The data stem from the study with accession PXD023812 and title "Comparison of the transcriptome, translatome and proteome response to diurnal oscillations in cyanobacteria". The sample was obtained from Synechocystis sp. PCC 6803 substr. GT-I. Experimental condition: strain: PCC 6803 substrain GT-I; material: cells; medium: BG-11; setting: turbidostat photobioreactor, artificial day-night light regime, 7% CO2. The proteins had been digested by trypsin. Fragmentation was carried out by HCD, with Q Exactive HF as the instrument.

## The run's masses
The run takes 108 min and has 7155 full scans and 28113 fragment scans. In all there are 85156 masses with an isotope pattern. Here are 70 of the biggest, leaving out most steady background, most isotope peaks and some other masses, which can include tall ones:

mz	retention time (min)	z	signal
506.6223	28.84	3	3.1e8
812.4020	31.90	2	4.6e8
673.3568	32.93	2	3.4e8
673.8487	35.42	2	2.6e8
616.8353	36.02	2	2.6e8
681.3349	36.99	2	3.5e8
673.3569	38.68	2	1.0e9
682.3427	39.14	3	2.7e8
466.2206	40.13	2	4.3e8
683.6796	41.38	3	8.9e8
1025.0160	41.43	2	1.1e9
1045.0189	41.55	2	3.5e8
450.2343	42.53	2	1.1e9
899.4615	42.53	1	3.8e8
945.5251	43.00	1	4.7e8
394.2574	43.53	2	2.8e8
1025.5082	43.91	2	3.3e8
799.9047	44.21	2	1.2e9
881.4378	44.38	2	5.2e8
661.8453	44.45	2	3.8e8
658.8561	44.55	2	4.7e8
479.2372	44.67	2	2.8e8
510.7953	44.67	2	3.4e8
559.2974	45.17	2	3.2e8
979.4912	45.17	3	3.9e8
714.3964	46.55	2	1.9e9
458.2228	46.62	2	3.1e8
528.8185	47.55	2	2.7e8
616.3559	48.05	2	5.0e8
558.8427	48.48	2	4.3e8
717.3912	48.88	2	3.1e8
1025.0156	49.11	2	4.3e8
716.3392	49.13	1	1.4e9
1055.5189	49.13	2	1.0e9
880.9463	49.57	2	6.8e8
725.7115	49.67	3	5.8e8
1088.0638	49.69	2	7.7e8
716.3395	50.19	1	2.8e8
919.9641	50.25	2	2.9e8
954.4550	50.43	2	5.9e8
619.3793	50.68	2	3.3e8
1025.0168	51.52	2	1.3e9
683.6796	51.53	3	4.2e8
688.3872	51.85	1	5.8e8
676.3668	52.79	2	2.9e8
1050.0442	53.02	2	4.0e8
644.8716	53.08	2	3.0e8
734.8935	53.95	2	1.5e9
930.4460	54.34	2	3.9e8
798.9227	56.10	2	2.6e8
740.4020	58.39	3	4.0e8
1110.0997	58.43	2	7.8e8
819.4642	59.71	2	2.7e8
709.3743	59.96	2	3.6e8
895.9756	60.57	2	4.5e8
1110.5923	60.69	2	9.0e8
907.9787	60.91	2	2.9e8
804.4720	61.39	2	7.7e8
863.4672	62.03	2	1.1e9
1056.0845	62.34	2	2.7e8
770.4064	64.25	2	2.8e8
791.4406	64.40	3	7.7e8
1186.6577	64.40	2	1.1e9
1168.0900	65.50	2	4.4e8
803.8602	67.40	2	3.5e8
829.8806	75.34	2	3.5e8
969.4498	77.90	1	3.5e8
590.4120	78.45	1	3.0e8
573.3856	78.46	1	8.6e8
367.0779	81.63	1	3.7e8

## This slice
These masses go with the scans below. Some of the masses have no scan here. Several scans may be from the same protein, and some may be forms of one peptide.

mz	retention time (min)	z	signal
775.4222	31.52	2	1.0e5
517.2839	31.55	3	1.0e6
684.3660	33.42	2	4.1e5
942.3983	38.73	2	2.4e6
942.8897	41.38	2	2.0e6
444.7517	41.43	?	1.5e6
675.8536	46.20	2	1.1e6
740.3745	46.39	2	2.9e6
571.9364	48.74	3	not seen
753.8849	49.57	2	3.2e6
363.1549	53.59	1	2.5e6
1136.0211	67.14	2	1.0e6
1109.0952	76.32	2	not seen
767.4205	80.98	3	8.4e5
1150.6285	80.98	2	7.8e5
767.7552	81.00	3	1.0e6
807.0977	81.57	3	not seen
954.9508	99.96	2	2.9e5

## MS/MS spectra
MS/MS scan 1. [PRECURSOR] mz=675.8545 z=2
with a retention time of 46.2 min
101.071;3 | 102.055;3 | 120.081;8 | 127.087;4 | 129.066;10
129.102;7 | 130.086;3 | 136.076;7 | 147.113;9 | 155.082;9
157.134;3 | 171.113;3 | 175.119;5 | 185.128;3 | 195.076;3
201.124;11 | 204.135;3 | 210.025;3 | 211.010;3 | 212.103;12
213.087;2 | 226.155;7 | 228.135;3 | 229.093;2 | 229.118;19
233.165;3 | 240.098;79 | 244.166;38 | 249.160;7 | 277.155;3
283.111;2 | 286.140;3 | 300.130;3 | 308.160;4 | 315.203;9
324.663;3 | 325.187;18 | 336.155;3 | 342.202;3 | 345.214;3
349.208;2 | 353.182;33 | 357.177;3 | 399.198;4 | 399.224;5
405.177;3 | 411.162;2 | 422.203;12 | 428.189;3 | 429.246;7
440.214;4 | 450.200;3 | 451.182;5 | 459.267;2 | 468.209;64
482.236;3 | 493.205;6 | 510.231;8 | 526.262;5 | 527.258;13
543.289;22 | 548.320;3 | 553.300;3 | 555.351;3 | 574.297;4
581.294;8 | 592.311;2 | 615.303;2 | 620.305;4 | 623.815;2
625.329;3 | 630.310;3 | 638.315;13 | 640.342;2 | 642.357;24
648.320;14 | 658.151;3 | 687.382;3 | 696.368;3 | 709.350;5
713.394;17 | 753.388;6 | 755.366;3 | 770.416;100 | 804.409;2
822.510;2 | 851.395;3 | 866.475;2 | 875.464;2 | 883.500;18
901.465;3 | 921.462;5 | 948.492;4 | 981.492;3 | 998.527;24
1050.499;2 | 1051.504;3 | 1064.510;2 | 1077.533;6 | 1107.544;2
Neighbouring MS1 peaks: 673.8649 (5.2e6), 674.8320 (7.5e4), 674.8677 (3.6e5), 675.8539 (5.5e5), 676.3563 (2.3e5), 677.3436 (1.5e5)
Top hit: [Gln->pyro-Glu]-QQIDLGAVNNAPK
ID confidence: 99%
Lower-ranked matches: none
From: Acetazolamide conferring resistance protein zam (zam, Q46363)
Labelled peaks:
101.071  immonium Q
129.066  int GA
129.102  y1-H2O
130.086  y1-NH3
147.113  y1
171.113  int LG
201.124  int ID-CO
212.103  a2
226.155  y2-H2O
228.135  int GAV
229.093  int NN
229.118  int ID
240.098  b2
244.166  y2
286.140  int DLG
300.130  int NNA
315.203  y3
325.187  a3
336.155  b3-NH3
342.202  int IDL
353.182  b3
357.177  int QID
399.198  int AVNN
399.224  int IDLG
429.246  y4
440.214  a4
450.200  b4-H2O
451.182  b4-NH3
468.209  b4
526.262  y5-NH3
543.289  y5
553.300  a5
581.294  b5
620.305  b6-H2O
625.329  y6-NH3
638.315  b6
642.357  y6
696.368  y7-NH3
709.350  b7
713.394  y7
753.388  y8-NH3
770.416  y8
866.475  y9-NH3
883.500  y9
981.492  y10-NH3
998.527  y10
1107.544  b11

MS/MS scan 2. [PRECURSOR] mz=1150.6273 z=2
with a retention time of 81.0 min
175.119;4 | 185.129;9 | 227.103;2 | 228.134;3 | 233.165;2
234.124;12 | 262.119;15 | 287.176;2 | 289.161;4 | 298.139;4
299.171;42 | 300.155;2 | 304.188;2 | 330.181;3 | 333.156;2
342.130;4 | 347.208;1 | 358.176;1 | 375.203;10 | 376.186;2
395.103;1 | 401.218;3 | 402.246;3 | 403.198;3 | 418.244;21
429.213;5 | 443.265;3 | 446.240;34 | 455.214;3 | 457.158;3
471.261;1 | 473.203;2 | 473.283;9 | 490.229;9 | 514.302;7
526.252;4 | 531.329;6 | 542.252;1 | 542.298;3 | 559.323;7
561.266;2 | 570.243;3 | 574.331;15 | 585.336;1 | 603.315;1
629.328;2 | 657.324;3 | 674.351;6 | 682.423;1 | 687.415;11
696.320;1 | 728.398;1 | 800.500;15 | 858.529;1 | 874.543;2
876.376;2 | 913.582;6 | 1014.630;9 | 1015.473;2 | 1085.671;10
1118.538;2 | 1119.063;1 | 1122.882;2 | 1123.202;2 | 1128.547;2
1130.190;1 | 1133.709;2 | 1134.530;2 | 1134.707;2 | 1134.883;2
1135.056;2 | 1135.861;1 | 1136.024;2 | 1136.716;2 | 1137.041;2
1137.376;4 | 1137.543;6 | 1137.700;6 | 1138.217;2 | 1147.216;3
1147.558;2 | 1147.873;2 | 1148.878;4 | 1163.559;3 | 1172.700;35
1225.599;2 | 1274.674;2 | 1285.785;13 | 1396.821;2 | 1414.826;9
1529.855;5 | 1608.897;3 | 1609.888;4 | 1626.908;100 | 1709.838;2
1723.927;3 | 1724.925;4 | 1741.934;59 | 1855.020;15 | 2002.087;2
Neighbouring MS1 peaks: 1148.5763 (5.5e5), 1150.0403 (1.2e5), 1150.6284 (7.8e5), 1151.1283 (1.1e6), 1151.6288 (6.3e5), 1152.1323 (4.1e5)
Top hit: ALNFIDPDEISATILLTALNR
ID confidence: 99%
Lower-ranked matches: none
From: Phytoene dehydrogenase (pds, P29273)
Labelled peaks:
175.119  y1
185.129  b2
228.134  int LN
234.124  int NF-CO
262.119  int NF
289.161  y2
299.171  b3
342.130  int PDE
375.203  int LNF
376.186  int FID
402.246  y3
418.244  a4
429.213  b4-NH3
446.240  b4
455.214  int PDEI
457.158  int DPDE
473.283  y4
490.229  int NFID
531.329  a5
542.298  b5-NH3
559.323  b5
574.331  y5
657.324  b6-NH3
674.351  b6
687.415  y6
800.500  y7
913.582  y8
1014.630  y9
1015.473  b9
1085.671  y10
1128.547  b10
1172.700  y11
1285.785  y12
1396.821  y13-H2O
1414.826  y13
1529.855  y14
1608.897  y15-H2O
1609.888  y15-NH3
1626.908  y15
1723.927  y16-H2O
1724.925  y16-H2O iso1
1741.934  y16
1855.020  y17
2002.087  y18

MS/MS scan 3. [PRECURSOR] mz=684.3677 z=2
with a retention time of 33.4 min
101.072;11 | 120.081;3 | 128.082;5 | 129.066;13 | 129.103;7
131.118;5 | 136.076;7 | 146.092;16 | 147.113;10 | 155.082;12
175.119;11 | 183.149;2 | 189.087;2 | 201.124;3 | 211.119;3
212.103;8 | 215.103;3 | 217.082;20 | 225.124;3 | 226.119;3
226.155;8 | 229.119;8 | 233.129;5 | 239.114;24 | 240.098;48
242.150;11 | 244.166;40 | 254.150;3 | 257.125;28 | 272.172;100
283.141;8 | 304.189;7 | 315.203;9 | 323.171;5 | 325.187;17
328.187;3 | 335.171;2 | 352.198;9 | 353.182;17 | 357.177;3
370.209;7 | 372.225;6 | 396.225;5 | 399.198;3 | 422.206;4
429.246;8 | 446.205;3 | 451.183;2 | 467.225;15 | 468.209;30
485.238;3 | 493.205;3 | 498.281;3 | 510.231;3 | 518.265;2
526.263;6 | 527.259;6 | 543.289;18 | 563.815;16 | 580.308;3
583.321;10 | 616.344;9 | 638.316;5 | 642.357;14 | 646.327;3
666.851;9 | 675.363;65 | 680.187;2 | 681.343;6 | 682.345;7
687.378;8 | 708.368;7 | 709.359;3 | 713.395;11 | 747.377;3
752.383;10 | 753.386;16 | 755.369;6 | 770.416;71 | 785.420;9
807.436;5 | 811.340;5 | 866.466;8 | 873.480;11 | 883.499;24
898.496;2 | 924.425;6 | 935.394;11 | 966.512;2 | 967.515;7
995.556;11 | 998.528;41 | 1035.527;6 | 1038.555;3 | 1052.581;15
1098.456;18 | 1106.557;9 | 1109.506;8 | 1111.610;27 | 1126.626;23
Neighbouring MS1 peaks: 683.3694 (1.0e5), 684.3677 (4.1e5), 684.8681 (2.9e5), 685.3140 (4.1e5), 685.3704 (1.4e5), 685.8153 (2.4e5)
Compared with scan 1, this peptide measures about 17.03 Da heavier. Shared peaks include that scan's y3, y4, y5, y6, y7, y8, y9 and y10. Shifted by that mass: that scan's b2 to 257.125, b3 to 370.209, b4 to 485.238.
Top hit: QQIDLGAVNNAPK
ID confidence: 99%
Lower-ranked matches: none
From: Acetazolamide conferring resistance protein zam (zam, Q46363)
Labelled peaks:
101.072  a1
129.066  int GA
129.103  y1-H2O
147.113  y1
201.124  int ID-CO
226.155  y2-H2O
229.119  int ID
239.114  b2-H2O
240.098  b2-NH3
244.166  y2
257.125  b2
283.141  int NAP
315.203  y3
352.198  b3-H2O
353.182  b3-NH3
357.177  int QID
370.209  b3
399.198  int AVNN
429.246  y4
467.225  b4-H2O
468.209  b4-NH3
485.238  b4
526.263  y5-NH3
543.289  y5
580.308  b5-H2O
638.316  b6-NH3
642.357  y6
675.363  parent-H2O(2+)
708.368  b7-H2O
709.359  b7-NH3
713.395  y7
753.386  y8-NH3
770.416  y8
807.436  b8-H2O
866.466  y9-NH3
883.499  y9
998.528  y10
1035.527  b10-H2O
1106.557  b11-H2O
1111.610  y11
Looks chimeric with: IQPGVSVAPGSSIR/2 at m/z 684.38, with y1 175.119, b2 242.150, b4 396.225, y6 616.344, y7 687.378, y9 873.480, y12 1126.626

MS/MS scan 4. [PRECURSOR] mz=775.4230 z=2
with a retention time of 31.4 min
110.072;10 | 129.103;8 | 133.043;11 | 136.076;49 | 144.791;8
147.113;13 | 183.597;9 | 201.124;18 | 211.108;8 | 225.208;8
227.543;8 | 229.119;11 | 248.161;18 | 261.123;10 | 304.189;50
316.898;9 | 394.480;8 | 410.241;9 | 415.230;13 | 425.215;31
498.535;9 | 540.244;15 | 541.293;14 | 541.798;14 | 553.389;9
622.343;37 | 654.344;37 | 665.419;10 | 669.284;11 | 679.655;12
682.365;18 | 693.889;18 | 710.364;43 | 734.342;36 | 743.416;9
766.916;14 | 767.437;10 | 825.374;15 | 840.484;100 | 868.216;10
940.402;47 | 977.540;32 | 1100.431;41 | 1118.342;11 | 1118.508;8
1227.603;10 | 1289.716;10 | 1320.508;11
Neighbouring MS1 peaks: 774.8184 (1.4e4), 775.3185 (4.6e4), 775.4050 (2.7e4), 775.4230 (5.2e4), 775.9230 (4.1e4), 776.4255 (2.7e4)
Top hit: YPIAQHPPLGEVTK
ID confidence: 99%
Lower-ranked matches: none
From: Acetazolamide conferring resistance protein zam (zam, Q46363)
Labelled peaks:
110.072  immonium H
129.103  y1-H2O
136.076  immonium Y
147.113  y1
248.161  y2
261.123  b2
410.241  int PIAQ
682.365  a6
693.889  y13(2+)
710.364  b6
766.916  parent-NH3(2+)
840.484  y8
977.540  y9
1289.716  y12

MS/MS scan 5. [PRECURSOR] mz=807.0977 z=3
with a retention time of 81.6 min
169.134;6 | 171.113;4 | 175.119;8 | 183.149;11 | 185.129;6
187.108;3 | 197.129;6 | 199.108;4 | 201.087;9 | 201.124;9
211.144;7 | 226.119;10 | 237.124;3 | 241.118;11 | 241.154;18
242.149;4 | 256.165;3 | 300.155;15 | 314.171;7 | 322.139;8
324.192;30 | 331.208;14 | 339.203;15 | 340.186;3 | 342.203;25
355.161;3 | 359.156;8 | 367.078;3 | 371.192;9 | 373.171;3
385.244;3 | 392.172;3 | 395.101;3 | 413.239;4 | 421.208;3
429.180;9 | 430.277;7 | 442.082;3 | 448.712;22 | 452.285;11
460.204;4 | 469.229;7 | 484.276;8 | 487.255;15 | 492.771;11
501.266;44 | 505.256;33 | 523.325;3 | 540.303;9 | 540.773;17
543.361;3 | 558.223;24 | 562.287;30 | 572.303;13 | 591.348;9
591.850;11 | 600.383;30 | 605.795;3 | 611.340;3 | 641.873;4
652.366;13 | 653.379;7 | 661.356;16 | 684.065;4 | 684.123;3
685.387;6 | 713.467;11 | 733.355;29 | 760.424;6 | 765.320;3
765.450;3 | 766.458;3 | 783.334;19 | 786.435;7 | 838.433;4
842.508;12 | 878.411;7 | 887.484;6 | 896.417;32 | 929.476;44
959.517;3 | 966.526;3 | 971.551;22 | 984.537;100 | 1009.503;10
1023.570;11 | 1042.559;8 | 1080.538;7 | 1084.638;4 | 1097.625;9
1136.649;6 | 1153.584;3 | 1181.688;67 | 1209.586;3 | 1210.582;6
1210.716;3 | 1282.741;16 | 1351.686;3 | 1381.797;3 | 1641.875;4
Top hit: [Delta:H(2)C(2)]-VDMGEPQLLAELIPTTLAPAGEK
ID confidence: 85%
Lower-ranked matches: none
From: Diaminopimelate epimerase (dapF, P74667)
Labelled peaks:
226.119  int PAG
241.118  b2
300.155  int PTT
314.171  int LAE
339.203  int PQL
355.161  int EPQ
413.239  int IPTT
429.180  b4
452.285  int PQLL
484.276  int PTTLA
492.771  y10(2+)
501.266  y5
523.325  int PQLLA
540.303  y11-H2O(2+)
558.223  b5
572.303  y6
652.366  int PQLLAE
685.387  y7
765.320  b7-H2O
783.334  b7
786.435  y8
878.411  b8-H2O
887.484  y9
896.417  b8
966.526  y10-H2O
984.537  y10
1009.503  b9
1080.538  b10
1097.625  y11
1209.586  b11

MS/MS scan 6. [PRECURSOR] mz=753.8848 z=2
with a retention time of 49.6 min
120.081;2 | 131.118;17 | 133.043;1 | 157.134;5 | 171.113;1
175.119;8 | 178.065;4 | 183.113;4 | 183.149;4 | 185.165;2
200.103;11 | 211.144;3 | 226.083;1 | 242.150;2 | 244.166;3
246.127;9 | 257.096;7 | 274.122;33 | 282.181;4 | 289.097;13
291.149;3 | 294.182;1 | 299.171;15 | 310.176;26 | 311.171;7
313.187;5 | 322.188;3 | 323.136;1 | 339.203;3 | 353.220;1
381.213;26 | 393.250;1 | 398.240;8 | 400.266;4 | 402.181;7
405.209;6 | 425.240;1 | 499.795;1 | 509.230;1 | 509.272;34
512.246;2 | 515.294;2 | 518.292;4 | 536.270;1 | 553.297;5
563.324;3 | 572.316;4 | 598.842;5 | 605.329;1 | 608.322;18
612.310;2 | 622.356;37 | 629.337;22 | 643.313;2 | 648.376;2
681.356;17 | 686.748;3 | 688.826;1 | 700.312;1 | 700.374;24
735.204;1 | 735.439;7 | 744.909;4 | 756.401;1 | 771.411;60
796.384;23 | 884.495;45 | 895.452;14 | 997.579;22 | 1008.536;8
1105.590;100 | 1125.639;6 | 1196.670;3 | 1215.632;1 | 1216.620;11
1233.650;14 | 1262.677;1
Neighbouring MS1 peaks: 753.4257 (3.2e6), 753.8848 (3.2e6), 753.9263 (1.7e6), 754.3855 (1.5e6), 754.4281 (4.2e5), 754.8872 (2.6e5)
Top hit: LC[Carbamidomethyl]QPLVDYITER
ID confidence: 99%
Lower-ranked matches: none
From: Phytoene dehydrogenase (pds, P29273)
Labelled peaks:
133.043  immonium C(cam)
175.119  y1
246.127  a2
274.122  b2
339.203  int QPL
402.181  b3
405.209  y3
425.240  int PLVD
518.292  y4
553.297  y9(2+)
608.322  y10-H2O(2+)
681.356  y5
688.826  y11-NH3(2+)
796.384  y6
895.452  y7
1008.536  y8
1105.590  y9
1215.632  y10-H2O
1216.620  y10-NH3
1233.650  y10

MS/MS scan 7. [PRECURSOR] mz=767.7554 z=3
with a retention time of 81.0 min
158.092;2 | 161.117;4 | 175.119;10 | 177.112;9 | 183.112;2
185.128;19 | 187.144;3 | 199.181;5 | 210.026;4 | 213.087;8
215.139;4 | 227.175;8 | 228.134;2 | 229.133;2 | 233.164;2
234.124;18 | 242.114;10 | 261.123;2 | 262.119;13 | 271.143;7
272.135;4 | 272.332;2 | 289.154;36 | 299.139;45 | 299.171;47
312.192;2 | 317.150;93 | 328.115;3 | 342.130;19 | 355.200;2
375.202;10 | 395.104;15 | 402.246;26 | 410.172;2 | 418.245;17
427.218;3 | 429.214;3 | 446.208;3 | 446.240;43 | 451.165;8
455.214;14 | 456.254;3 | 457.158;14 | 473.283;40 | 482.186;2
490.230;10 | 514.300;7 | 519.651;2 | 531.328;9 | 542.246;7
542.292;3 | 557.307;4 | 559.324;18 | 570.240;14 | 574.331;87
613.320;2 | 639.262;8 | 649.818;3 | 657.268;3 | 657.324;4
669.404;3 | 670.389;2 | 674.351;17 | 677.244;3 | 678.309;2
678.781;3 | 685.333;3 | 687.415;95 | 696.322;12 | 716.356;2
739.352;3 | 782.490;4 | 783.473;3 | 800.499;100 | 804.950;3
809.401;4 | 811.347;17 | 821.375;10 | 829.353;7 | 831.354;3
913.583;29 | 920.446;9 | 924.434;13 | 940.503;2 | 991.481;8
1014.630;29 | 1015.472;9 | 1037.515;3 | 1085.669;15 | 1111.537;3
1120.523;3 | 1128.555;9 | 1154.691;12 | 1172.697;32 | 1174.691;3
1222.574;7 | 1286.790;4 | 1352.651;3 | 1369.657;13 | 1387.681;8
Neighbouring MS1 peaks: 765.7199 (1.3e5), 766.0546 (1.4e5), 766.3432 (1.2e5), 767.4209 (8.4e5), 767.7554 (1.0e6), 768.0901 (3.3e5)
Top hit: ALNFIDPDEISATILLTALNR as its M+1 isotope
ID confidence: 99%
Lower-ranked matches: none
From: Phytoene dehydrogenase (pds, P29273)
Labelled peaks:
158.092  y1-NH3
175.119  y1
185.128  b2
187.144  int TI-CO
199.181  int IL-CO
213.087  int DP
215.139  int TI
227.175  int IL
228.134  int LN
234.124  int NF-CO
262.119  int NF
272.135  y2-NH3
299.171  b3
328.115  int DPD
342.130  int PDE
375.202  int LNF
402.246  y3
418.245  a4
429.214  b4-NH3
446.240  b4
455.214  int PDEI
456.254  y4-NH3
457.158  int DPDE
473.283  y4
490.230  int NFID
531.328  a5
542.246  int PDEIS
542.292  b5-NH3
557.307  y5-NH3
559.324  b5
574.331  y5
657.324  b6-NH3
669.404  y6-H2O
670.389  y6-NH3
674.351  b6
687.415  y6
782.490  y7-H2O
783.473  y7-NH3
800.499  y7
804.950  y15-H2O(2+)
913.583  y8
1014.630  y9
1015.472  b9
1085.669  y10
1111.537  b10-NH3
1128.555  b10
1154.691  y11-H2O
1172.697  y11
1369.657  b13-H2O
1387.681  b13

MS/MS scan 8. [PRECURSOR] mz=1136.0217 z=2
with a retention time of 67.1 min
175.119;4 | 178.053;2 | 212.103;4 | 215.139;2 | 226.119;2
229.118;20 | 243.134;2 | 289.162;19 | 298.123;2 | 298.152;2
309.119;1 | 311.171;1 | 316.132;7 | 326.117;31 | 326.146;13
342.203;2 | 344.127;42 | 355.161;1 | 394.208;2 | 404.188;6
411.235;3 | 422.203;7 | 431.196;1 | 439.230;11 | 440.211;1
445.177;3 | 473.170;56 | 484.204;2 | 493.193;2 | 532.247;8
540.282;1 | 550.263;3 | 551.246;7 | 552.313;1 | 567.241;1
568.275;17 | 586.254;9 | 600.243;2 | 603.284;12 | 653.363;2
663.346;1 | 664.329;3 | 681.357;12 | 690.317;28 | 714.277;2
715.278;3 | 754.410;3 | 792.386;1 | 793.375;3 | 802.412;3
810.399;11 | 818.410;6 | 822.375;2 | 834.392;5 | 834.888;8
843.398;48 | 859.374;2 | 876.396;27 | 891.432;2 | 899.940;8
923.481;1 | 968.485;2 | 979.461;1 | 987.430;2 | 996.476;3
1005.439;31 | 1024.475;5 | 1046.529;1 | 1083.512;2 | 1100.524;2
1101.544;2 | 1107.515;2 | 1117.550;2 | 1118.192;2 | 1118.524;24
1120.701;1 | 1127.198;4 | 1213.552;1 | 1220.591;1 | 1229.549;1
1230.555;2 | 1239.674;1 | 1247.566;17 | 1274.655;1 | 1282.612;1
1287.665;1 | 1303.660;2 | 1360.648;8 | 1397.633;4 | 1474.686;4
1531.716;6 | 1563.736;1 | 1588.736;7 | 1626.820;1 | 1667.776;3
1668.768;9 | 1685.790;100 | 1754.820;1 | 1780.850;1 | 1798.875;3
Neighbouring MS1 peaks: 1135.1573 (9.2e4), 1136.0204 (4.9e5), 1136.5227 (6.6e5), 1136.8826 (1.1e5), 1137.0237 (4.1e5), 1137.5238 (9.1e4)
Top hit: C[Pyro-carbamidomethyl]TVELPGGNLEIEWSAQDNR
ID confidence: 70%
Lower-ranked matches: none
From: Diaminopimelate epimerase (dapF, P74667), if the peptide is right
Labelled peaks:
175.119  y1
212.103  int PGG
215.139  int EL-CO
229.118  int VE
243.134  int EL
289.162  y2
316.132  a3
326.117  b3-H2O
326.146  int PGGN
342.203  int VEL
344.127  b3
404.188  y3
439.230  int PGGNL
445.177  a4
473.170  b4
532.247  y4
568.275  int PGGNLE
586.254  b5
603.284  y5
690.317  y6
834.392  y15-H2O(2+)
834.888  y15-NH3(2+)
843.398  y15(2+)
859.374  y7-NH3
876.396  y7
891.432  y16-NH3(2+)
899.940  y16(2+)
987.430  y8-H2O
996.476  a10
1005.439  y8
1024.475  b10
1118.524  y9
1229.549  y10-H2O
1247.566  y10
1360.648  y11
1474.686  y12
1531.716  y13
1588.736  y14
1667.776  y15-H2O
1668.768  b15
1685.790  y15
1780.850  y16-H2O
1798.875  y16

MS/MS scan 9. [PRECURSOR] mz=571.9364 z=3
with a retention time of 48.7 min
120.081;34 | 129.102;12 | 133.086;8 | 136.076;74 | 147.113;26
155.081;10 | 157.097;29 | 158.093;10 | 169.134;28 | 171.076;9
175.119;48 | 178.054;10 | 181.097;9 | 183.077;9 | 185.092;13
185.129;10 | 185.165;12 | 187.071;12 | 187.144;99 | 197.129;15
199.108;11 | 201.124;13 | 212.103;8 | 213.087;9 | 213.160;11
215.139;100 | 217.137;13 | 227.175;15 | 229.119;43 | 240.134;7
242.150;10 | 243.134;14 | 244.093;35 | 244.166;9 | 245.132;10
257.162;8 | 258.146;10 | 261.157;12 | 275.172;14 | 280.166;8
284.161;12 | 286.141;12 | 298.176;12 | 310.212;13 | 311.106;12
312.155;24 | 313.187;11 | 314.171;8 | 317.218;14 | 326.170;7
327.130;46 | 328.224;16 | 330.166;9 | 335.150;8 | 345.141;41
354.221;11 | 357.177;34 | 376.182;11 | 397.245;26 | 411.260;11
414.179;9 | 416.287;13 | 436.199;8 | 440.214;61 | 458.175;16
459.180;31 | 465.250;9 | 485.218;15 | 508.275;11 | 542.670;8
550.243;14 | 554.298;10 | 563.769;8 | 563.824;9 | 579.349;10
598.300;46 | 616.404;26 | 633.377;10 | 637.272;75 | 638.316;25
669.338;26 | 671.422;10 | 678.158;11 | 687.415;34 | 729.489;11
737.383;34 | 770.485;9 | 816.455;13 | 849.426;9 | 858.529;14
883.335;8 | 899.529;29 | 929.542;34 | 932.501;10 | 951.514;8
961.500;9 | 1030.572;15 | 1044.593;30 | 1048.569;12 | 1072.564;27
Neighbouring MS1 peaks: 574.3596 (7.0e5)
Top hit: SPLLSVYADMSNTC[Carbamidomethyl]R
ID confidence: 99%
Lower-ranked matches: none
From: Phytoene dehydrogenase (pds, P29273)
Labelled peaks:
136.076  immonium Y
157.097  a2
158.093  y1-NH3
175.119  y1
185.092  b2
280.166  b3-H2O
298.176  b3
335.150  y2
411.260  b4
436.199  y3
550.243  y4
579.349  b6-H2O
637.272  y5
883.335  y7

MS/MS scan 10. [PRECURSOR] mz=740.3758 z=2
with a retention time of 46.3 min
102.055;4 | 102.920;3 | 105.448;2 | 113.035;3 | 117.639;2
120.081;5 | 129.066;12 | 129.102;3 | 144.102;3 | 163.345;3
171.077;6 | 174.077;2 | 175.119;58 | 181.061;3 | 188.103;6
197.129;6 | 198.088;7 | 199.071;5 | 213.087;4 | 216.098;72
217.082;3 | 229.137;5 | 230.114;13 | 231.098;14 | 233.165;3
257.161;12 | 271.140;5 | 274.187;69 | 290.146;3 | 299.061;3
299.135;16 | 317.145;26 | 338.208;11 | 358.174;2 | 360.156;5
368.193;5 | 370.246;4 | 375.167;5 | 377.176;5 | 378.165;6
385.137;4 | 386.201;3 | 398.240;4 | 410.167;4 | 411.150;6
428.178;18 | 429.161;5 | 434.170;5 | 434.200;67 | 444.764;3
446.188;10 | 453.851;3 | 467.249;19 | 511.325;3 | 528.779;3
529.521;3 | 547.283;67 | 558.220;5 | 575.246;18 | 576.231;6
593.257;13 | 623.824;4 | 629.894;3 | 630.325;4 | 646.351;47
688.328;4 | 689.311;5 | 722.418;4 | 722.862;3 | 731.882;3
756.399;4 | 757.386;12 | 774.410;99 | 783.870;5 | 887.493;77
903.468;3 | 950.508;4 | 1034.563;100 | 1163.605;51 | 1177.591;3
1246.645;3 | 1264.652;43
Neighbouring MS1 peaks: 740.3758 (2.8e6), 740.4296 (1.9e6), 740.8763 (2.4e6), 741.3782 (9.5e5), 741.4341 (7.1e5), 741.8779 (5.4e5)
Top hit: TNTEFIQVLGSDR
ID confidence: 99%
Lower-ranked matches: none
From: Diaminopimelate epimerase (dapF, P74667)
Labelled peaks:
102.055  immonium E
120.081  immonium F
175.119  y1
188.103  a2
198.088  b2-H2O
199.071  b2-NH3
213.087  int TE-H2O
216.098  b2
231.098  int TE
290.146  y2
299.135  b3-H2O
317.145  b3
360.156  int TEF-H2O
377.176  y3
378.165  int TEF
398.240  int QVLG
428.178  b4-H2O
429.161  b4-NH3
434.200  y4
446.188  b4
547.283  y5
575.246  b5-H2O
576.231  b5-NH3
593.257  b5
623.824  y11-H2O(2+)
646.351  y6
688.328  b6-H2O
689.311  b6-NH3
756.399  y7-H2O
757.386  y7-NH3
774.410  y7
887.493  y8
1034.563  y9
1163.605  y10
1246.645  y11-H2O
1264.652  y11

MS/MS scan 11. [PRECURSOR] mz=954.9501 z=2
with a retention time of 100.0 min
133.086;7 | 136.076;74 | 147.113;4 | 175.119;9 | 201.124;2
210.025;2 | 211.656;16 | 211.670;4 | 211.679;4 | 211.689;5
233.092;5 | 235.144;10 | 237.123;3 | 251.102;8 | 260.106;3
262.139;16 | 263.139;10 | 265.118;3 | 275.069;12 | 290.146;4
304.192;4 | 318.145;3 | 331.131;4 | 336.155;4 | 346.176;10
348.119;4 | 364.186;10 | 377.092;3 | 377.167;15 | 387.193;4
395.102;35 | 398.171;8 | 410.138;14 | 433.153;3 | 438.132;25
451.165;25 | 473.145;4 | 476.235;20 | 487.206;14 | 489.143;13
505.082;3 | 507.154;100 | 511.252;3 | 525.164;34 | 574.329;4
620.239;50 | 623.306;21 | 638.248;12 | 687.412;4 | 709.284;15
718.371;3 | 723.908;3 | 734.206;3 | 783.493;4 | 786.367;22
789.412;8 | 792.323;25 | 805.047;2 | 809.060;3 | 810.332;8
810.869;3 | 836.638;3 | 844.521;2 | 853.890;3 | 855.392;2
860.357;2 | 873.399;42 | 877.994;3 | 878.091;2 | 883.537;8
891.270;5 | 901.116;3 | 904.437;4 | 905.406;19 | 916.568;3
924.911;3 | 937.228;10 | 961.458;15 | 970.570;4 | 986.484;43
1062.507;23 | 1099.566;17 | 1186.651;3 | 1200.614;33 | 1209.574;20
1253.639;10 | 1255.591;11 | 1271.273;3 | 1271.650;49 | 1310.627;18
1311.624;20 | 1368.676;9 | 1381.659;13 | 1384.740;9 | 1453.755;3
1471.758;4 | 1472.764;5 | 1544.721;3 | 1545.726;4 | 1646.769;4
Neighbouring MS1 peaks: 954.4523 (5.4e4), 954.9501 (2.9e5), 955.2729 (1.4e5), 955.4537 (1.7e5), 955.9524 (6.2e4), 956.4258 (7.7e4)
Top hit: [Formyl]-MDYSIATLLSYFVDDK
ID confidence: 90%
Lower-ranked matches: none
From: Acetazolamide conferring resistance protein zam (zam, Q46363)
Labelled peaks:
136.076  immonium Y
147.113  y1
201.124  int SI
233.092  int YS-H2O
251.102  int YS
262.139  y2
275.069  b2
346.176  int YSI-H2O
364.186  int YSI
377.167  y3
398.171  int SYF
410.138  a3
438.132  b3
476.235  y4
507.154  b4-H2O
511.252  int LSYF
525.164  b4
620.239  b5-H2O
623.306  y5
638.248  b5
709.284  b6
786.367  y6
792.323  b7-H2O
810.332  b7
855.392  y7-H2O
873.399  y7
905.406  b8-H2O
986.484  y8
1099.566  y9
1200.614  y10
1253.639  y11-H2O
1271.650  y11
1384.740  y12
1453.755  y13-H2O
1471.758  y13
1472.764  y13 iso1

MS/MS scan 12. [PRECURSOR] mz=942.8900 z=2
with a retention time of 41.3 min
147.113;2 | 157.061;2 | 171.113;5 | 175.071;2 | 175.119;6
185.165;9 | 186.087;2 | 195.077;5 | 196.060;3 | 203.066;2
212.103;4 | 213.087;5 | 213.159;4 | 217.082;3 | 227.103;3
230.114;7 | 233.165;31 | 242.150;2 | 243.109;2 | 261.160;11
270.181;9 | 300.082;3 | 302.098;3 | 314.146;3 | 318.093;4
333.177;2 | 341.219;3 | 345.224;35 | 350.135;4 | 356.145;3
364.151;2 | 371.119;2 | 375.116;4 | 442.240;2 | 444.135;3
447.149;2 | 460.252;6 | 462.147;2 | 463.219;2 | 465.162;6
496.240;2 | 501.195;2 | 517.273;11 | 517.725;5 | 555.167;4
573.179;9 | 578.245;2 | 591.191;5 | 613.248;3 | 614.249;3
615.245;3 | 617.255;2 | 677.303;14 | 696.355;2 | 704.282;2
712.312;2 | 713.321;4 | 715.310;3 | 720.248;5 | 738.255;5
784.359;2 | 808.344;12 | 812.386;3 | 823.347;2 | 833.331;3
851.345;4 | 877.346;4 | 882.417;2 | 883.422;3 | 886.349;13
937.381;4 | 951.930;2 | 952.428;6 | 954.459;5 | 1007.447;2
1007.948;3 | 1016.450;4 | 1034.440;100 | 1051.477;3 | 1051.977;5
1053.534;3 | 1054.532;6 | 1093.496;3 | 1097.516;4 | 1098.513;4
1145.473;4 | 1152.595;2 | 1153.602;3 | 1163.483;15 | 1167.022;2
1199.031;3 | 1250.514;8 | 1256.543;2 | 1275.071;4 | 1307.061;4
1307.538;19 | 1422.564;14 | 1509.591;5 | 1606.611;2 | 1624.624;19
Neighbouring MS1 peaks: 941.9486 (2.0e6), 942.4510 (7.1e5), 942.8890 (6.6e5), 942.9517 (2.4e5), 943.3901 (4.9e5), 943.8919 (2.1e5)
Top hit: IFN[Deamidated]SDGSEPEMC[Carbamidomethyl]GN[Deamidated]GIR
ID confidence: 99%
Lower-ranked matches: none
From: Diaminopimelate epimerase (dapF, P74667)
Labelled peaks:
171.113  int GI
175.071  int N[Deamidated]S-CO
175.119  y1
203.066  int N[Deamidated]S
217.082  int SE
227.103  int EP
233.165  a2
261.160  b2
300.082  int N[Deamidated]SD-H2O
318.093  int N[Deamidated]SD
345.224  y3
350.135  int FN[Deamidated]S
356.145  int EPE
375.116  int N[Deamidated]SDG
442.240  y4-H2O
460.252  y4
463.219  b4
465.162  int FN[Deamidated]SD
517.273  y5
517.725  y9(2+)
578.245  b5
617.255  b6-H2O
677.303  y6
704.282  b7-H2O
808.344  y7
823.347  a8
833.331  b8-H2O
851.345  b8
877.346  y16-H2O(2+)
886.349  y16(2+)
937.381  y8
1034.440  y9
1145.473  y10-H2O
1163.483  y10
1250.514  y11
1307.538  y12
1422.564  y13
1509.591  y14
1606.611  y15-H2O
1624.624  y15

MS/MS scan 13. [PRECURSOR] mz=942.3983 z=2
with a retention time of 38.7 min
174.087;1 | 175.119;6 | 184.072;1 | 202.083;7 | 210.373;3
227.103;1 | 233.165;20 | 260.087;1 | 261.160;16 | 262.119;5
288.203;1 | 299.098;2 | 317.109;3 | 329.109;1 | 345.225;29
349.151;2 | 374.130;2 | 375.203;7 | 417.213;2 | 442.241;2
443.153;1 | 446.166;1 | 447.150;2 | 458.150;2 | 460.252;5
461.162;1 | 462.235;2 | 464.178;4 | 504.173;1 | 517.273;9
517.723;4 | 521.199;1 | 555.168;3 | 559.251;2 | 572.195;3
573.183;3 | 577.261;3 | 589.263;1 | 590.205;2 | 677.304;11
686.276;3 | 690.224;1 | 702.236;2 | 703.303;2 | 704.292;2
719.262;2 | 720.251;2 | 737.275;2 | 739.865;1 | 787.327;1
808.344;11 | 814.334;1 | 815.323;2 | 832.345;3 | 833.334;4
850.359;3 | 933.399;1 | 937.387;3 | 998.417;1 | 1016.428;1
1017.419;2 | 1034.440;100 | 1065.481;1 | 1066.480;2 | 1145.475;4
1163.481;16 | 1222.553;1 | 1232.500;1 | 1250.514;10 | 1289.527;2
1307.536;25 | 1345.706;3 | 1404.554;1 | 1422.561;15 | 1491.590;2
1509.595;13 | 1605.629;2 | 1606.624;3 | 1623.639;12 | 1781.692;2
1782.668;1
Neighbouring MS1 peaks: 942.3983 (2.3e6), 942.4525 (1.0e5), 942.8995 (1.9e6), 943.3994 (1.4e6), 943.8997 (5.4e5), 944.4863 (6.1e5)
Compared with scan 12, the neutral mass is about 0.98 Da lighter. Shared peaks include scan 12's y8, y9, y9(2+), y10, y11, y12, y13 and y14. Moved by the same mass: that scan's b4 to 462.235, b5 to 577.261, b8 to 850.359, y15 to 1623.639.
Top hit: IFNSDGSEPEMC[Carbamidomethyl]GN[Deamidated]GIR
ID confidence: 99%
Lower-ranked matches: none
From: Diaminopimelate epimerase (dapF, P74667)
Labelled peaks:
174.087  int NS-CO
175.119  y1
184.072  int NS-H2O
202.083  int NS
227.103  int EP
233.165  a2
260.087  int SDG
261.160  b2
262.119  int FN
288.203  y2
299.098  int NSD-H2O
317.109  int NSD
345.225  y3
349.151  int FNS
374.130  int NSDG
375.203  b3
442.241  y4-H2O
460.252  y4
462.235  b4
464.178  int FNSD
517.273  y5
517.723  y9(2+)
559.251  b5-H2O
577.261  b5
677.304  y6
690.224  int PEMC[Carbamidomethyl]GN[Deamidated]
703.303  b7-H2O
704.292  b7-NH3
808.344  y7
832.345  b8-H2O
833.334  b8-NH3
850.359  b8
933.399  parent-H2O(2+)
937.387  y8
1016.428  y9-H2O
1017.419  y9-NH3
1034.440  y9
1145.475  y10-H2O
1163.481  y10
1232.500  y11-H2O
1250.514  y11
1289.527  y12-H2O
1307.536  y12
1404.554  y13-H2O
1422.561  y13
1491.590  y14-H2O
1509.595  y14
1605.629  y15-H2O
1606.624  y15-NH3
1623.639  y15

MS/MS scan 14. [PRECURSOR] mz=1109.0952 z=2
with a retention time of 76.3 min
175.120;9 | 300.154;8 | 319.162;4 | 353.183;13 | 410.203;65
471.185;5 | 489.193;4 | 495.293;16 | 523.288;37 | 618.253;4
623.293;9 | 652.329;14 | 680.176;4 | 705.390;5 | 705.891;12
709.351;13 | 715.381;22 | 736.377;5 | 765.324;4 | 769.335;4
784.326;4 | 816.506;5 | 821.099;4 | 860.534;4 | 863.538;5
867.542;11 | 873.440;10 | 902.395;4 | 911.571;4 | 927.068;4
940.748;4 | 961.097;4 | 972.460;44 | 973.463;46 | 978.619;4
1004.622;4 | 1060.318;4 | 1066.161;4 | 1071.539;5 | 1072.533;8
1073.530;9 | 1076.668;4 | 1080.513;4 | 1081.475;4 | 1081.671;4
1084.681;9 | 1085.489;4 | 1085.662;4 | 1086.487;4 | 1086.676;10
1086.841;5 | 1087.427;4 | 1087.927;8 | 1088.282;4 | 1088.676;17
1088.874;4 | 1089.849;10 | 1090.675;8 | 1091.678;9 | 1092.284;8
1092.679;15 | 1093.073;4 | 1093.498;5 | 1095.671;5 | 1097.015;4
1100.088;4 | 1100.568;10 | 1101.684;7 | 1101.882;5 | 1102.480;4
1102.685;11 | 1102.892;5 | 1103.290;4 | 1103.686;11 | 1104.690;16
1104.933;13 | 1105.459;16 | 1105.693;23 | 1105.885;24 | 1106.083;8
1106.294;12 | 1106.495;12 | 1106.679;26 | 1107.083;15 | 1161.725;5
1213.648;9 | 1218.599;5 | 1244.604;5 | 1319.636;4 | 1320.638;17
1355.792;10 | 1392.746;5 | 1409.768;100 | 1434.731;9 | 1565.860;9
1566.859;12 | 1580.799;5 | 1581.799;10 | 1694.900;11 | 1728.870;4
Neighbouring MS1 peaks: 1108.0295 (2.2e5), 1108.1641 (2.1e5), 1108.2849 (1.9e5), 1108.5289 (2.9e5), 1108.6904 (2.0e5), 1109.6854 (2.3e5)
Top hit: [Gln->pyro-Glu]-QIQGLEGVPVINLHLWFDR
ID confidence: 99%
Lower-ranked matches: none
From: Phytoene dehydrogenase (pds, P29273)
Labelled peaks:
175.120  y1
300.154  int GLE
353.183  b3
410.203  b4
495.293  a5
523.288  b5
623.293  y4
652.329  b6
705.390  y11(2+)
709.351  b7
736.377  y5
873.440  y6
1100.088  parent-H2O(2+)
1100.568  y8
1213.648  y9
1392.746  y11-NH3
1409.768  y11
1565.860  y13
1566.859  y13 iso1
1694.900  y14

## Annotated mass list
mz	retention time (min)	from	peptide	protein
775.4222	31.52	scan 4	YPIAQHPPLGEVTK	zam
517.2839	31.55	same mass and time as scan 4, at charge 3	YPIAQHPPLGEVTK	zam
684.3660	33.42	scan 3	QQIDLGAVNNAPK	zam
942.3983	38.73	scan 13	IFNSDGSEPEMC[Carbamidomethyl]GN[Deamidated]GIR	dapF
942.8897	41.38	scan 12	IFN[Deamidated]SDGSEPEMC[Carbamidomethyl]GN[Deamidated]GIR	dapF
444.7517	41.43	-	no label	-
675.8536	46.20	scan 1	[Gln->pyro-Glu]-QQIDLGAVNNAPK	zam
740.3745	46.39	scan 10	TNTEFIQVLGSDR	dapF
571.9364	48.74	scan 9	SPLLSVYADMSNTC[Carbamidomethyl]R	pds
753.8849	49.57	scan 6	LC[Carbamidomethyl]QPLVDYITER	pds
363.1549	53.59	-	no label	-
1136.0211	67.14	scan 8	C[Pyro-carbamidomethyl]TVELPGGNLEIEWSAQDNR (uncertain)	dapF, if the peptide is right
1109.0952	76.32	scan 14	[Gln->pyro-Glu]-QIQGLEGVPVINLHLWFDR	pds
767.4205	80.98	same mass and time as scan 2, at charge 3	ALNFIDPDEISATILLTALNR	pds
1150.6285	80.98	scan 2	ALNFIDPDEISATILLTALNR	pds
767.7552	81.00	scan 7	ALNFIDPDEISATILLTALNR as its M+1 isotope	pds
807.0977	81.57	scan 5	[Delta:H(2)C(2)]-VDMGEPQLLAELIPTTLAPAGEK	dapF
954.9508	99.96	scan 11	[Formyl]-MDYSIATLLSYFVDDK	zam

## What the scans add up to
- Scans 1, 3, 4 and 11: 3 peptides of Acetazolamide conferring resistance protein zam (zam, Q46363). These scans cover residues 1-16, 184-197 and 729-741 of its 782 residues.
- Scans 2, 6, 7, 9 and 14: 4 peptides of Phytoene dehydrogenase (pds, P29273). These scans cover residues 175-195, 216-227, 294-312 and 325-339 of its 472 residues.
- Scans 5, 10, 12 and 13: 3 peptides of Diaminopimelate epimerase (dapF, P74667). These scans cover residues 64-80, 118-140 and 194-206 of its 279 residues. Scan 8 may belong here too.